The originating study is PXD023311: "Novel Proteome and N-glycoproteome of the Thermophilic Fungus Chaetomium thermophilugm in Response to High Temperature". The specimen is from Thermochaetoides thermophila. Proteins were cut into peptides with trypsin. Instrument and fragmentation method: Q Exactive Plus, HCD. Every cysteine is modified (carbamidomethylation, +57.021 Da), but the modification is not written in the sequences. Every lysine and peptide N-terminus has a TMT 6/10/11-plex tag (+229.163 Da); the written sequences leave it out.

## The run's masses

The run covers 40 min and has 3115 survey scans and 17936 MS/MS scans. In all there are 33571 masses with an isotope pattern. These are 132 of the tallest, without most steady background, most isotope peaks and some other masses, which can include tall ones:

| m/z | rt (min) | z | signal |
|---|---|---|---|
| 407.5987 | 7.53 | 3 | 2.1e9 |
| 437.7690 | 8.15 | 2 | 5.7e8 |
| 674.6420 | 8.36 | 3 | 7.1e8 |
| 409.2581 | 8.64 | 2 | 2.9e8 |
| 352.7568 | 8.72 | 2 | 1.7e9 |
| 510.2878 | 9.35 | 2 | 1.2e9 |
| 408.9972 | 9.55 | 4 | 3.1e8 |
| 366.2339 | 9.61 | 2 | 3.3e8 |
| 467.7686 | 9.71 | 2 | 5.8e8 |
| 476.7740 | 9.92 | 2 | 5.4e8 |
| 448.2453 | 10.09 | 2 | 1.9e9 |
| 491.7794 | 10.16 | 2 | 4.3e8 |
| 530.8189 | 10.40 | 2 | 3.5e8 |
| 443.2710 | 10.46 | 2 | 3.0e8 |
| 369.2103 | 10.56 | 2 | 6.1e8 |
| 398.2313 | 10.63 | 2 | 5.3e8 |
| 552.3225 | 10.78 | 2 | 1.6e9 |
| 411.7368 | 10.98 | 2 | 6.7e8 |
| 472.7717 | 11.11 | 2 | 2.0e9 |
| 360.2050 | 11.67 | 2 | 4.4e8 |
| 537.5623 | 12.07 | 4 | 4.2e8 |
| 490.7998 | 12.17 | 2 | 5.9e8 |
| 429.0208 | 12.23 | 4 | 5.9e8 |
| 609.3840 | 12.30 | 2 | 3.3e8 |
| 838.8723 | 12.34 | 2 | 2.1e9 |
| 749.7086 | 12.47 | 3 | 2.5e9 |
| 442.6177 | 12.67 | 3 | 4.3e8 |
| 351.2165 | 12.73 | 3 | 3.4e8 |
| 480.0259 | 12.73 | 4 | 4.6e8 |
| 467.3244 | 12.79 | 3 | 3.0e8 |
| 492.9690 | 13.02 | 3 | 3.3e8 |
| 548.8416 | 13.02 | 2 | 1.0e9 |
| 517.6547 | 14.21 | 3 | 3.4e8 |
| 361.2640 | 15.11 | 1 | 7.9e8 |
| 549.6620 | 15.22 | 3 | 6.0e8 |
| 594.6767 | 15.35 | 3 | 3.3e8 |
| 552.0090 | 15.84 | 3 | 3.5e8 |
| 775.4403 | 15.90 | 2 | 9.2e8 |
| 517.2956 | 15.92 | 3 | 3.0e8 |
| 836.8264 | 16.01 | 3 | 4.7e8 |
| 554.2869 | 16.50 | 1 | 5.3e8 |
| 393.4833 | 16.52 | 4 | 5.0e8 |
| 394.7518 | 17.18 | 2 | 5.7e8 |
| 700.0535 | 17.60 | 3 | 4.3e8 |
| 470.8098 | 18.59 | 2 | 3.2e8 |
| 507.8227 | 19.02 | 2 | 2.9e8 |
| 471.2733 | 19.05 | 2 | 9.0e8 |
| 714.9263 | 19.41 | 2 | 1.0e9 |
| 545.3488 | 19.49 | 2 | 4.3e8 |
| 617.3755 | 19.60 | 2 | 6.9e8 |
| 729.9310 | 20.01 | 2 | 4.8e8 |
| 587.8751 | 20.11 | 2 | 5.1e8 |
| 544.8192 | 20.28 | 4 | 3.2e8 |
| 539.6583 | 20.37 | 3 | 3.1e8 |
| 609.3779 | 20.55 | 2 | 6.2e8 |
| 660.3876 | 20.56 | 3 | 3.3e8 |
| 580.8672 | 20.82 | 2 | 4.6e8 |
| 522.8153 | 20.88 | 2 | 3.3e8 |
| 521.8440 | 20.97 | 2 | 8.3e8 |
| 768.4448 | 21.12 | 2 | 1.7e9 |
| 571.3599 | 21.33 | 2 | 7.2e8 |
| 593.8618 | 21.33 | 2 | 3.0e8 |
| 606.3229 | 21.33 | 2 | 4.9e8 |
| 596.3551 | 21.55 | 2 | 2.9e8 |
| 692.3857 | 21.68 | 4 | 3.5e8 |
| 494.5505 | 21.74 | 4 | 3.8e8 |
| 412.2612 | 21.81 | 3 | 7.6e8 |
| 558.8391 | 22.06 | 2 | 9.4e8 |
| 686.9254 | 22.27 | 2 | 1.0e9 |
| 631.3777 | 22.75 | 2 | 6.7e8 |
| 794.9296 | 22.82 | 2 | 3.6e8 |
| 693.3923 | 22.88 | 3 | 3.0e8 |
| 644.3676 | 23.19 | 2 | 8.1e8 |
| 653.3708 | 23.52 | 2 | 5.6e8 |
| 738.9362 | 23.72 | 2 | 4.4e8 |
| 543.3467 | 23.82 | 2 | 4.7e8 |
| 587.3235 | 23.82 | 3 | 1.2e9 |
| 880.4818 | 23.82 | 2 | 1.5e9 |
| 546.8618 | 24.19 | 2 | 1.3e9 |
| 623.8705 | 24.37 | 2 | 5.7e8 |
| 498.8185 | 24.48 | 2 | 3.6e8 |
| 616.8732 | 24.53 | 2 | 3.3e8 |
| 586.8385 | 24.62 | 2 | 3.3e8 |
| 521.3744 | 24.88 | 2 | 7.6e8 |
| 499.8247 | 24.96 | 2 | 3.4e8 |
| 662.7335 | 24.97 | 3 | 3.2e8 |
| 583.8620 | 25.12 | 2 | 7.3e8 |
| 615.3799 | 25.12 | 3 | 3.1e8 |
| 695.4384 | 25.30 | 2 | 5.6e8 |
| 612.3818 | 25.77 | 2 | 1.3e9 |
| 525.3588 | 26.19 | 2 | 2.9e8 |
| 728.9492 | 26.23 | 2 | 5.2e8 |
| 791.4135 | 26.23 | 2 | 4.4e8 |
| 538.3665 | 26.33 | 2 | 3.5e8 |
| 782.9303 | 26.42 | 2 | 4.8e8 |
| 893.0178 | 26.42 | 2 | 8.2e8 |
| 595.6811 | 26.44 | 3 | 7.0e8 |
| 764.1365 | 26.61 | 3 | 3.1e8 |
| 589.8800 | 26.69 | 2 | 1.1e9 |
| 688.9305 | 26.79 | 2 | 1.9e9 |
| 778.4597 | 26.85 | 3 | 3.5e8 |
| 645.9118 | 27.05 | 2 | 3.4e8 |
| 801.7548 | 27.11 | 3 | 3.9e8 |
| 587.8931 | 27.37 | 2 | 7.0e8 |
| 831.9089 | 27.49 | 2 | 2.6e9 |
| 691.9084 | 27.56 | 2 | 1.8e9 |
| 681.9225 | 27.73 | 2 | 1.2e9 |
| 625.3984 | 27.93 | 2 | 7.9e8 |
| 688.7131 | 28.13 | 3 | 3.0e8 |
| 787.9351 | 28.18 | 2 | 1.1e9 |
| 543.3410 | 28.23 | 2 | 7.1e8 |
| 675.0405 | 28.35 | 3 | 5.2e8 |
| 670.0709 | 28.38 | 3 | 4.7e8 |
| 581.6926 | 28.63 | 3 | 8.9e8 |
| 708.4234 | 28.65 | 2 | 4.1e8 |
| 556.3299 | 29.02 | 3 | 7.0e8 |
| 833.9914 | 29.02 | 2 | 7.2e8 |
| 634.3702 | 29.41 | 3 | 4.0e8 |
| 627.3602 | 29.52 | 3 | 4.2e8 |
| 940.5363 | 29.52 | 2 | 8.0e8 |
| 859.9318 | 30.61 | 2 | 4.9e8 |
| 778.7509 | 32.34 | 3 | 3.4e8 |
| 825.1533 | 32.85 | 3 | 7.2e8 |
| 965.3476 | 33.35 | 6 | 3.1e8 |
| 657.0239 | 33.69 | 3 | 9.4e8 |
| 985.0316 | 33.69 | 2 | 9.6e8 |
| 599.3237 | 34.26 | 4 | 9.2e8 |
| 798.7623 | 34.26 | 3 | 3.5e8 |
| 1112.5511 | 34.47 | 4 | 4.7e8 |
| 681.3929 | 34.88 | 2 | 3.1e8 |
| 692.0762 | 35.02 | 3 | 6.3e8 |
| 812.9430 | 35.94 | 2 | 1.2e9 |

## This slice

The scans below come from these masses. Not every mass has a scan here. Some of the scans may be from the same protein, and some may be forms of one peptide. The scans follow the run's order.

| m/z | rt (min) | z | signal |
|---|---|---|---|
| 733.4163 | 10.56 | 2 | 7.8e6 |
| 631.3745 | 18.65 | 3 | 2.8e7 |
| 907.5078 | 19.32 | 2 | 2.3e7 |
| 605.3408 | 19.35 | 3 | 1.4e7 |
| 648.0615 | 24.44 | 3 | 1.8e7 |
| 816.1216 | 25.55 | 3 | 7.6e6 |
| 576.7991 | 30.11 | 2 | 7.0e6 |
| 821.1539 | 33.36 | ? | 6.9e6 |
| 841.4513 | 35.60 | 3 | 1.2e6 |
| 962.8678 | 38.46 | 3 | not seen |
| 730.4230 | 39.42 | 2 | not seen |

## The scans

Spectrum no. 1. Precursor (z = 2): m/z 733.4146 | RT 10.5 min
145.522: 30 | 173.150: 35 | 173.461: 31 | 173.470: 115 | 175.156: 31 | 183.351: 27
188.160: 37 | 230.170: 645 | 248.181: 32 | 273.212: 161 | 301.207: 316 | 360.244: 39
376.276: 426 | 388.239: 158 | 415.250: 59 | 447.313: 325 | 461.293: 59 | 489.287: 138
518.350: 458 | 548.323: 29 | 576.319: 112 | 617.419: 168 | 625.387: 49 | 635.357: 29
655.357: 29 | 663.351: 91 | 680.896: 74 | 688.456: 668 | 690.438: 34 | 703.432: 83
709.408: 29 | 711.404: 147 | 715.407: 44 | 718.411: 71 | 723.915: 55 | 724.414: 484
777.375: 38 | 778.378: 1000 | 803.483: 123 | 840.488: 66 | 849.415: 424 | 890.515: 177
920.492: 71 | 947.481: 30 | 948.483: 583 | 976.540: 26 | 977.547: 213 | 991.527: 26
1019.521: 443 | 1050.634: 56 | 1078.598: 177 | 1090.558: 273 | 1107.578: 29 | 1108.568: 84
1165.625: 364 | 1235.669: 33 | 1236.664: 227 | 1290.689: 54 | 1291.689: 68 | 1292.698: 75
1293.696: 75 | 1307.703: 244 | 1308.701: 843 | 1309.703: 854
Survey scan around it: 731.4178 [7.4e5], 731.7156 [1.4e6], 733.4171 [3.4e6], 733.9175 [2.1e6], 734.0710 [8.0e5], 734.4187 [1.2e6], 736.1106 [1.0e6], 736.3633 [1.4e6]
Fragment ions: -
Best match: no confident match

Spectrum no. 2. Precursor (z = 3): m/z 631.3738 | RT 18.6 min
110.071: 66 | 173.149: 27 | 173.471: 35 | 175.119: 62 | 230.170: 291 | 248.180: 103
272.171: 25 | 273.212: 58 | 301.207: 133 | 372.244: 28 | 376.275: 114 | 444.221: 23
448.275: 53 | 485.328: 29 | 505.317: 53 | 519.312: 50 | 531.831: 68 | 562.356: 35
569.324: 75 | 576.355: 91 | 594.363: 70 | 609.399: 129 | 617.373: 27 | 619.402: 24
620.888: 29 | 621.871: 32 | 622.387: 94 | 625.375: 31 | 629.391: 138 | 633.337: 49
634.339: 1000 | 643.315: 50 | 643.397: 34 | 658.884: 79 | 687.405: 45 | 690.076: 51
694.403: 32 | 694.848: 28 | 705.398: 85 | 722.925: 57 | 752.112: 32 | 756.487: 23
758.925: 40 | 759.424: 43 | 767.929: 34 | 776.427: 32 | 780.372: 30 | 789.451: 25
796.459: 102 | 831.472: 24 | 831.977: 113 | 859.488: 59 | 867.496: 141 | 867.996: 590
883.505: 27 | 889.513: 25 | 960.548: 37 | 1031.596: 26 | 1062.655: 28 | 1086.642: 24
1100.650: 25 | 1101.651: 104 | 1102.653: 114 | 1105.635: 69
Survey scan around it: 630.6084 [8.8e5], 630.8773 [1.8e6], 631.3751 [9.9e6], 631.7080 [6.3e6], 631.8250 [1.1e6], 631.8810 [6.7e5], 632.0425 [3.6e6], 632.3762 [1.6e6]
Fragment ions: {"376.275": "y1", "505.317": "y2", "576.355": "y3", "705.398": "y4", "1062.655": "y5", "531.831": "y5²⁺", "687.405": "y8²⁺", "722.925": "y9²⁺", "796.459": "y10²⁺", "301.207": "b1", "448.275": "b2", "519.312": "b3", "634.339": "b4", "594.363": "b7²⁺", "658.884": "b8²⁺", "694.403": "b9²⁺", "758.925": "b10²⁺", "620.888": "y7-H2O²⁺", "273.212": "a1", "625.375": "precursor-H2O³⁺", "883.505": "int. PVKEAE", "230.170": "intact tag", "759.424": "b10²⁺+i"}
Best match: AFADPVKEAEK
Certainty: 99%
Also possible: none in contention
Protein: FAD-dependent oxidoreductase 2 FAD-binding domain-containing protein (CTHT_0020680, G0S3E1, Chaetomium thermophilum)

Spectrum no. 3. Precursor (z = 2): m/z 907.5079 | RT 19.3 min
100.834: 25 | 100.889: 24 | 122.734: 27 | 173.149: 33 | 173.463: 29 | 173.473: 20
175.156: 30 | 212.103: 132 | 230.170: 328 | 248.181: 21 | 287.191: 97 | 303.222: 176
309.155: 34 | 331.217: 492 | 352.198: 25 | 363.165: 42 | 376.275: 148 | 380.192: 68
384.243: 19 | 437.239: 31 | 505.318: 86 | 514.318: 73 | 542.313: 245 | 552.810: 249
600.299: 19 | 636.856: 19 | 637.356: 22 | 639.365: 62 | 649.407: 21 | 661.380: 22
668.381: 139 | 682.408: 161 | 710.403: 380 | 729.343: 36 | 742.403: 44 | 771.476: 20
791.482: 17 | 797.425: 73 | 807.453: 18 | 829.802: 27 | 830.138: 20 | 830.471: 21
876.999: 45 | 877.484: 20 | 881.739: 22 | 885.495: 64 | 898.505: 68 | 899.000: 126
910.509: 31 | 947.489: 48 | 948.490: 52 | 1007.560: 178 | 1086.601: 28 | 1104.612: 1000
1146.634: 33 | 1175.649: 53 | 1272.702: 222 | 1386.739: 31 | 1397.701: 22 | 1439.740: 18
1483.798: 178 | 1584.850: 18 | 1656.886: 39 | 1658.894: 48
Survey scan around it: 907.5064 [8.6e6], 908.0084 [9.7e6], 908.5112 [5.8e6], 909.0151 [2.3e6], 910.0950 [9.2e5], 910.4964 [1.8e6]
Fragment ions: {"376.275": "y1", "505.318": "y2", "668.381": "y3", "797.425": "y4", "910.509": "y5", "1007.560": "y6", "1104.612": "y7", "552.810": "y7²⁺", "1175.649": "y8", "1272.702": "y9", "636.856": "y9²⁺", "1386.739": "y10", "1483.798": "y11", "742.403": "y11²⁺", "331.217": "b1", "542.313": "b3", "639.365": "b4", "710.403": "b5", "807.453": "b6", "1146.634": "b9", "1086.601": "y7-H2O", "303.222": "a1", "514.318": "a3", "682.408": "a5", "898.505": "precursor-H2O²⁺", "899.000": "precursor-NH3²⁺", "212.103": "int. PN", "309.155": "int. PNP", "380.192": "int. PNPA", "437.239": "int. PPLE", "600.299": "int. PPLEY", "729.343": "int. PPLEYE", "230.170": "intact tag", "637.356": "y9²⁺+i"}
Best match: TPNPAPPLEYEK
Certainty: 99%
Also possible: none in contention
Protein: FAD-dependent oxidoreductase 2 FAD-binding domain-containing protein (CTHT_0020680, G0S3E1, Chaetomium thermophilum)

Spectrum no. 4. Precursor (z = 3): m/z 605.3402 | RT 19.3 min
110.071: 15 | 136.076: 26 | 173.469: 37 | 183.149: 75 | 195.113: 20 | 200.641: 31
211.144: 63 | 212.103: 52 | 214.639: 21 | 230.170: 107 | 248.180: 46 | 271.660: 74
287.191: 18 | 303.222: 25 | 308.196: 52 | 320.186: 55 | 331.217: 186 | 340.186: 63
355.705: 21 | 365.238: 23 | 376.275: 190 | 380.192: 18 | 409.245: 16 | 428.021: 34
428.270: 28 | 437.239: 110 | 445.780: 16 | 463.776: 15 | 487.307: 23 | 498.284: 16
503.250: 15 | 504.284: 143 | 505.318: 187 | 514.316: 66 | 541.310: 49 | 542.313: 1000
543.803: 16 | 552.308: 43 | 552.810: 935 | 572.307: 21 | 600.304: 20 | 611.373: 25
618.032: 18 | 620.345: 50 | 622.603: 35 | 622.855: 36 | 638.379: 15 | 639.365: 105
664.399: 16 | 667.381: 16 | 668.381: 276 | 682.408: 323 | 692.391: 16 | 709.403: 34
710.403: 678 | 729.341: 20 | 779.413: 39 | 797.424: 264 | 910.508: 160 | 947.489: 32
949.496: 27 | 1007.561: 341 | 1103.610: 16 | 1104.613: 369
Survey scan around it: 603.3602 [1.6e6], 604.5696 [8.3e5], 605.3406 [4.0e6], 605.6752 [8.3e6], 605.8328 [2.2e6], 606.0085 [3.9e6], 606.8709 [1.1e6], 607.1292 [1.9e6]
The same neutral mass as scan 3, in a different charge state and at about the same time. Shared peaks include that scan's y1, y2, y3, y4, y5, y6, y7 and y7²⁺.
Fragment ions: {"376.275": "y1", "505.318": "y2", "668.381": "y3", "797.424": "y4", "910.508": "y5", "1007.561": "y6", "504.284": "y6²⁺", "1104.613": "y7", "552.810": "y7²⁺", "331.217": "b1", "428.270": "b2", "542.313": "b3", "639.365": "b4", "710.403": "b5", "487.307": "y2-H2O", "779.413": "y4-H2O", "543.803": "y7-H2O²⁺", "692.391": "b5-H2O", "303.222": "a1", "514.316": "a3", "611.373": "a4", "682.408": "a5", "183.149": "int. PL-CO", "195.113": "int. PP", "211.144": "int. PL", "212.103": "int. PN", "308.196": "int. PPL", "340.186": "int. PLE", "380.192": "int. PNPA", "437.239": "int. PPLE", "503.250": "int. PLEY", "600.304": "int. PPLEY", "729.341": "int. PPLEYE", "136.076": "imm(Y)", "230.170": "intact tag"}
Best match: TPNPAPPLEYEK
Certainty: 99%
Also possible: none in contention
Protein: FAD-dependent oxidoreductase 2 FAD-binding domain-containing protein (CTHT_0020680, G0S3E1, Chaetomium thermophilum)

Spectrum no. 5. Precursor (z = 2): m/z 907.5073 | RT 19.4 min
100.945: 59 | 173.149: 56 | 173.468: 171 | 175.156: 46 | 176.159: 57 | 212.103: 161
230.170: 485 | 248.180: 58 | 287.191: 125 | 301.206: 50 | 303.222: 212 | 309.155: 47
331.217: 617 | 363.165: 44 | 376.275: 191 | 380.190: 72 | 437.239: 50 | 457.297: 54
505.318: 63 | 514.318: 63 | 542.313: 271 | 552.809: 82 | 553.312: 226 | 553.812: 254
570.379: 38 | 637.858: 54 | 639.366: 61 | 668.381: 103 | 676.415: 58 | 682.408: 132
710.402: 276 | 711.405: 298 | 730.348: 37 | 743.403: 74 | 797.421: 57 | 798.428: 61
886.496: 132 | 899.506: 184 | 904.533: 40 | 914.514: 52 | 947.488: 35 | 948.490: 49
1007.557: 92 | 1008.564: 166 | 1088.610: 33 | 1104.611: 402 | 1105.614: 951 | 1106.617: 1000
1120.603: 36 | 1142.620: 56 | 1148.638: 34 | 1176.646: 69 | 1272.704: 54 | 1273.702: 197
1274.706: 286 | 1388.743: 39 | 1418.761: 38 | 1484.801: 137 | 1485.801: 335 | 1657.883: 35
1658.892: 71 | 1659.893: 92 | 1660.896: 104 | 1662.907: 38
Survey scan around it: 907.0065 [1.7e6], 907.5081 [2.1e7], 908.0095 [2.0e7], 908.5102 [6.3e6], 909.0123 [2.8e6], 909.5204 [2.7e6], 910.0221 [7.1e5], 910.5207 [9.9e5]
The same precursor as scan 3 and at about the same time. Shared peaks include that scan's y1, y2, y3, y4, y6, y7, y7²⁺ and y9.
Fragment ions: {"376.275": "y1", "505.318": "y2", "668.381": "y3", "797.421": "y4", "1007.557": "y6", "1104.611": "y7", "552.809": "y7²⁺", "1272.704": "y9", "331.217": "b1", "542.313": "b3", "639.366": "b4", "710.402": "b5", "886.496": "b7-H2O", "303.222": "a1", "514.318": "a3", "682.408": "a5", "309.155": "int. PNP", "380.190": "int. PNPA", "437.239": "int. PPLE", "230.170": "intact tag"}
Best match: TPNPAPPLEYEK
Certainty: 99%
Also possible: none in contention
Protein: FAD-dependent oxidoreductase 2 FAD-binding domain-containing protein (CTHT_0020680, G0S3E1, Chaetomium thermophilum)

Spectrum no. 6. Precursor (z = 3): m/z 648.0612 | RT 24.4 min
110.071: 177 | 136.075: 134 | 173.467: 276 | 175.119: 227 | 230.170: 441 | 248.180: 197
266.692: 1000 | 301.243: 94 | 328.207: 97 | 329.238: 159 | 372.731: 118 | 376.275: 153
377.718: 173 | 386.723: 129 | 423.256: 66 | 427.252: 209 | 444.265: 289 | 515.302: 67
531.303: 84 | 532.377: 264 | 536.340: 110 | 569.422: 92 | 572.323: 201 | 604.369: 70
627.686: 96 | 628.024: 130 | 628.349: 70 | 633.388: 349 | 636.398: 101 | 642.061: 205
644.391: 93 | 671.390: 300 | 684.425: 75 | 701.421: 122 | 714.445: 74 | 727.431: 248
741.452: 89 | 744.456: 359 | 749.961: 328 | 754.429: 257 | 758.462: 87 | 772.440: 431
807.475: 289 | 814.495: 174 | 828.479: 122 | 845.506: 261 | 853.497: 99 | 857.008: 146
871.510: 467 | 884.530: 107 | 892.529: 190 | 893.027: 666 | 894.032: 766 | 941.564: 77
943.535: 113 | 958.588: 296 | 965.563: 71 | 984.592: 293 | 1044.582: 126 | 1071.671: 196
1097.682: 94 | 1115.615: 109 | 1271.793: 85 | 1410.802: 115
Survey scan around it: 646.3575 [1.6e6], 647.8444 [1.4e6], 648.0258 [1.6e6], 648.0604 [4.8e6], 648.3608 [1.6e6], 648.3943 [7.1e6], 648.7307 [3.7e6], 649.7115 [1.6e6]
Fragment ions: {"175.119": "y1", "532.377": "y2", "266.692": "y2²⁺", "744.456": "y4", "372.731": "y4²⁺", "845.506": "y5", "423.256": "y5²⁺", "958.588": "y6", "1071.671": "y7", "536.340": "y7²⁺", "1271.793": "y9", "636.398": "y9²⁺", "714.445": "y11²⁺", "749.961": "y12²⁺", "807.475": "y13²⁺", "329.238": "b1", "444.265": "b2", "515.302": "b3", "572.323": "b4", "671.390": "b5", "772.440": "b6", "871.510": "b7", "984.592": "b8", "1097.682": "b9", "1410.802": "b12", "884.530": "b13²⁺", "727.431": "y4-NH3", "828.479": "y5-NH3", "941.564": "y6-NH3", "741.452": "y12-NH3²⁺", "754.429": "b6-H2O", "853.497": "b7-H2O", "301.243": "a1", "642.061": "precursor-H2O³⁺", "230.170": "intact tag"}
Best match: VDAGVTVLLTPDKR
Certainty: 99%
Also possible: none in contention
Protein: Chitin biosynthesis protein (CTHT_0012620, G0S177, Chaetomium thermophilum)

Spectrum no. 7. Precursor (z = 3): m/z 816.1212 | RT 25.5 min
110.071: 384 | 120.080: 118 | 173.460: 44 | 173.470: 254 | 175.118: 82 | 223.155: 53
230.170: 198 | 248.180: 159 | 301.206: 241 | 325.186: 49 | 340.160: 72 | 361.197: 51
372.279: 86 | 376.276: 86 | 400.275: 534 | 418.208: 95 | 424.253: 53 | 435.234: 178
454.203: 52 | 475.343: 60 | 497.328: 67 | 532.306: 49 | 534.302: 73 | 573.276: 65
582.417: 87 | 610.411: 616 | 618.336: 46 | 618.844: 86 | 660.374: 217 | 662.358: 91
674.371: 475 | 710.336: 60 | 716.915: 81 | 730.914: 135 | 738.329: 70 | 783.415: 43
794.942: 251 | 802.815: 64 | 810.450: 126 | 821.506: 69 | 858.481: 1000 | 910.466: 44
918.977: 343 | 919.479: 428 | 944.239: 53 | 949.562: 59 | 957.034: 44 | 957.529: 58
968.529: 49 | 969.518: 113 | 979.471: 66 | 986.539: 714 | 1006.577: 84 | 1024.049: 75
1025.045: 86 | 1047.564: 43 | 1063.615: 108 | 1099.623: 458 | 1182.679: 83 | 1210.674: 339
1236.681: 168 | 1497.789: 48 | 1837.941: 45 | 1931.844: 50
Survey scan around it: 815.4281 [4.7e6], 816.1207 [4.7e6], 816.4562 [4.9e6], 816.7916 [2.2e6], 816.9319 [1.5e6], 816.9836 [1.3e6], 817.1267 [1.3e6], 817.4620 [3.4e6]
Fragment ions: {"175.118": "y1", "435.234": "y3", "534.302": "y4", "662.358": "y5", "858.481": "y7", "986.539": "y8", "1099.623": "y9", "1236.681": "y10", "618.844": "y10²⁺", "1497.789": "y13", "918.977": "y17²⁺", "1024.049": "y19²⁺", "301.206": "b1", "400.275": "b2", "497.328": "b3", "610.411": "b4", "821.506": "b7", "949.562": "b8", "1006.577": "b9", "1063.615": "b10", "1210.674": "b11", "674.371": "b12²⁺", "730.914": "b13²⁺", "794.942": "b14²⁺", "957.034": "b17²⁺", "418.208": "y3-NH3", "969.518": "y8-NH3", "910.466": "y17-NH3²⁺", "372.279": "a2", "582.417": "a4", "1182.679": "a11", "810.450": "precursor-NH3³⁺", "325.186": "int. QPV", "340.160": "int. PGGQ", "424.253": "int. PVQV", "454.203": "int. PGGQGG", "110.071": "imm(H)", "120.080": "imm(F)", "230.170": "intact tag", "919.479": "y17²⁺+i", "957.529": "b17²⁺+i"}
Best match: AVPIPGGQGGFHIQPVQVPYR
Certainty: 99%
Also possible: none in contention
Protein: Uncharacterized protein (CTHT_0044490, G0S944, Chaetomium thermophilum)

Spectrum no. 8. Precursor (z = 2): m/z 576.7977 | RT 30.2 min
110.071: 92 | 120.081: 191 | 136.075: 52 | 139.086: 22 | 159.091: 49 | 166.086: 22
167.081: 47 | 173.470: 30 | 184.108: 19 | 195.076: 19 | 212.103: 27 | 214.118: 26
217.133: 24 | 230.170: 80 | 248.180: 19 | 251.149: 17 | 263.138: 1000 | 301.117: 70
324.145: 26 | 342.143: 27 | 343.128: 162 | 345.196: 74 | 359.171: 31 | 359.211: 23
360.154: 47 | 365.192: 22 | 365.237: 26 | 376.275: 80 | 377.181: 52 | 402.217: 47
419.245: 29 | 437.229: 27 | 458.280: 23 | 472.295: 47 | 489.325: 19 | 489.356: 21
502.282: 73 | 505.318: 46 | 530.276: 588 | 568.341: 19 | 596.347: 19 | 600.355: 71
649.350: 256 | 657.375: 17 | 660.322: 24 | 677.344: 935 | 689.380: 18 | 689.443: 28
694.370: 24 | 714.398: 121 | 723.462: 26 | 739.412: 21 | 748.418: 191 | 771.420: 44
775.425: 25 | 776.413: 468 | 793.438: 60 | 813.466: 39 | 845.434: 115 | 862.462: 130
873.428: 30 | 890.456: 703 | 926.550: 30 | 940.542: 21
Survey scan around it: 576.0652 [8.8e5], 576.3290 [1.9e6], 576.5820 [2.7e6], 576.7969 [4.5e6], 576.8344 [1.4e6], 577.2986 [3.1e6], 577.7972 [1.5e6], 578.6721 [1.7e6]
Fragment ions: {"166.086": "y1", "263.138": "y2", "377.181": "y3", "345.196": "b1", "402.217": "b2", "530.276": "b3", "677.344": "b4", "776.413": "b5", "890.456": "b6", "359.171": "y3-H2O", "360.154": "y3-NH3", "660.322": "b4-NH3", "873.428": "b6-NH3", "502.282": "a3", "649.350": "a4", "748.418": "a5", "862.462": "a6", "184.108": "int. NP-CO", "212.103": "int. NP", "214.118": "int. VN", "120.081": "imm(F)", "230.170": "intact tag"}
Best match: DGQFVNPF
Certainty: 99%
Also possible: none in contention
Protein: FAD-dependent oxidoreductase 2 FAD-binding domain-containing protein (CTHT_0020680, G0S3E1, Chaetomium thermophilum)

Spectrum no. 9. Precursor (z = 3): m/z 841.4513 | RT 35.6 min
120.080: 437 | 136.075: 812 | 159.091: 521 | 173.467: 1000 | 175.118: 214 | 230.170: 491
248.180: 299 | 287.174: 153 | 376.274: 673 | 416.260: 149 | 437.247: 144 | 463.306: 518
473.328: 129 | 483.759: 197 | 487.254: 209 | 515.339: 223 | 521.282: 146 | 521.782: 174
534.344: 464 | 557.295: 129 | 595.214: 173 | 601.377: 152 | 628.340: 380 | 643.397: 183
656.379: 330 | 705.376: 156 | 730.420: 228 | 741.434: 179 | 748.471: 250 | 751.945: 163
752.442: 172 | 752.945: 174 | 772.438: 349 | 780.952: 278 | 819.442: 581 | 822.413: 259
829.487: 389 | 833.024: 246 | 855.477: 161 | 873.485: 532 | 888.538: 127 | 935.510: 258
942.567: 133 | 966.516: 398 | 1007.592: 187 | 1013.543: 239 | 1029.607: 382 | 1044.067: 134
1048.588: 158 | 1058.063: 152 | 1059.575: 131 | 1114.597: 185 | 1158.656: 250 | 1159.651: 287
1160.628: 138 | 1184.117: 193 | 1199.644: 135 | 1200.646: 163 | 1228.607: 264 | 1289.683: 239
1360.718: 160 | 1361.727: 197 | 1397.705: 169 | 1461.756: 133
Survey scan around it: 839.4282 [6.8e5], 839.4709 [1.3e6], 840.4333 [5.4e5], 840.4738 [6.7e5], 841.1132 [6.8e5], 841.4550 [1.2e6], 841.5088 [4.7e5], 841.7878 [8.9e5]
Fragment ions: {"376.274": "y1", "463.306": "y2", "534.344": "y3", "748.471": "y5", "1007.592": "y8", "656.379": "b4", "819.442": "b5", "966.516": "b6", "1228.607": "b8", "888.538": "y7-H2O", "120.080": "imm(F)", "136.075": "imm(Y)", "230.170": "intact tag"}
Best match: DPTIYFFDVSVTSATLASK picked at isotope +2
Certainty: 90%
Also possible: none in contention
Protein: Uncharacterized protein (CTHT_0044490, G0S944, Chaetomium thermophilum)

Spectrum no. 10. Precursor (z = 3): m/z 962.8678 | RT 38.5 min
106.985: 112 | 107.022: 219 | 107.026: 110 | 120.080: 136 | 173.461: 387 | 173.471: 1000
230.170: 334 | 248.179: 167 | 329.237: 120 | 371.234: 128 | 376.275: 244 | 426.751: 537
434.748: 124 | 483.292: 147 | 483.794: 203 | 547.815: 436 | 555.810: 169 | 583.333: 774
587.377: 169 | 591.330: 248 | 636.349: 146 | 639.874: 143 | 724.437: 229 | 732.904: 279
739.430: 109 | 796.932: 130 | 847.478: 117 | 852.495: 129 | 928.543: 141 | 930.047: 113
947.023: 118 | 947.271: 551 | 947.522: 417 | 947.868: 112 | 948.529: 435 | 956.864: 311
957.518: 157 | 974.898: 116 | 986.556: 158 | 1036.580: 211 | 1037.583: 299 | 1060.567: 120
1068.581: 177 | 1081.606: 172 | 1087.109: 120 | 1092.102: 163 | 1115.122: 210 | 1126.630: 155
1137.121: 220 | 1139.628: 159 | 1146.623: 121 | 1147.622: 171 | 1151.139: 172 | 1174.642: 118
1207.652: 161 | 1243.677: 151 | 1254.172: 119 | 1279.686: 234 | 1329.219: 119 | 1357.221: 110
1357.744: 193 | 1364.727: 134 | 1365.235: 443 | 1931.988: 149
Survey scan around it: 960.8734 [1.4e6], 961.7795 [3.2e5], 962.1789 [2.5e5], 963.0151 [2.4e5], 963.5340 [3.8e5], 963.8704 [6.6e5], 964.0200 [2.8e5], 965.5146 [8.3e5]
Fragment ions: -
Best match: no peptide assigned

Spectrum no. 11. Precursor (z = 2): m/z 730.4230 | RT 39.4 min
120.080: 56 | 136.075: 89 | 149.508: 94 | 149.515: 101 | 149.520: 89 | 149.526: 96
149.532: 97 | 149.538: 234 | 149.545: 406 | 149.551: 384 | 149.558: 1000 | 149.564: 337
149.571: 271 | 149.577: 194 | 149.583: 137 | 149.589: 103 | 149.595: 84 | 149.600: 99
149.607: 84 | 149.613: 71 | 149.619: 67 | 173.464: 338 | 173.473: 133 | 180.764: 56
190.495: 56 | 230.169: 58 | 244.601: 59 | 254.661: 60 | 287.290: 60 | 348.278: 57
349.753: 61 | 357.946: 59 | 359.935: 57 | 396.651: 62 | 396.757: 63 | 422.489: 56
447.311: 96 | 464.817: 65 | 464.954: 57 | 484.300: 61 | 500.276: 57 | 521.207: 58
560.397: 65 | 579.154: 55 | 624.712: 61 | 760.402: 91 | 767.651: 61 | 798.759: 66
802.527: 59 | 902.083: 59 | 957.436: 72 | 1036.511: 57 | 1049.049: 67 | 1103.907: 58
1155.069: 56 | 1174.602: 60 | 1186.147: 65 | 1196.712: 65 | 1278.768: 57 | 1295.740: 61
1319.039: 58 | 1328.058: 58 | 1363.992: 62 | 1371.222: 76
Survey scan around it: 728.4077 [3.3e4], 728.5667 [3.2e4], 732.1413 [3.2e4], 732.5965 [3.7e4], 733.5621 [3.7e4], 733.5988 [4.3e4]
Fragment ions: -
Best match: none found

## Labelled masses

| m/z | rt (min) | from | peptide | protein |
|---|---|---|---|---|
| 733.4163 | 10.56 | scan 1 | unknown | - |
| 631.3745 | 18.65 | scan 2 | AFADPVKEAEK | FAD-dependent oxidoreductase 2 FAD-binding domain-containing protein (G0S3E1) |
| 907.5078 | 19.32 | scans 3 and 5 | TPNPAPPLEYEK | FAD-dependent oxidoreductase 2 FAD-binding domain-containing protein (G0S3E1) |
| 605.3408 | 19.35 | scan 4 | TPNPAPPLEYEK | FAD-dependent oxidoreductase 2 FAD-binding domain-containing protein (G0S3E1) |
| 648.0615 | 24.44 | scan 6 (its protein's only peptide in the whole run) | VDAGVTVLLTPDKR | Chitin biosynthesis protein (G0S177) (rests on one peptide) |
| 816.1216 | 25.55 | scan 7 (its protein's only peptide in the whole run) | AVPIPGGQGGFHIQPVQVPYR | Uncharacterized protein (G0S944) (rests on one peptide) |
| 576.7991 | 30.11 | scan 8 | DGQFVNPF | FAD-dependent oxidoreductase 2 FAD-binding domain-containing protein (G0S3E1) |
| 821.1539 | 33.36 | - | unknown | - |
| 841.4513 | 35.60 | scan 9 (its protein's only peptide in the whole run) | DPTIYFFDVSVTSATLASK picked at isotope +2 | Uncharacterized protein (G0S944) (rests on one peptide) |
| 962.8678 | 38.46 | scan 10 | unknown | - |
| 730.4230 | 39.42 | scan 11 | unknown | - |

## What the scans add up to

- Scans 2, 3, 4, 5 and 8: 3 peptides of FAD-dependent oxidoreductase 2 FAD-binding domain-containing protein (CTHT_0020680, G0S3E1, Chaetomium thermophilum). These scans cover residues 158-168, 422-433 and 442-449 of its 570 residues.
- Scans 7 and 9: 2 peptides of Uncharacterized protein (CTHT_0044490, G0S944, Chaetomium thermophilum). These scans cover residues 194-212 and 439-459 of its 604 residues.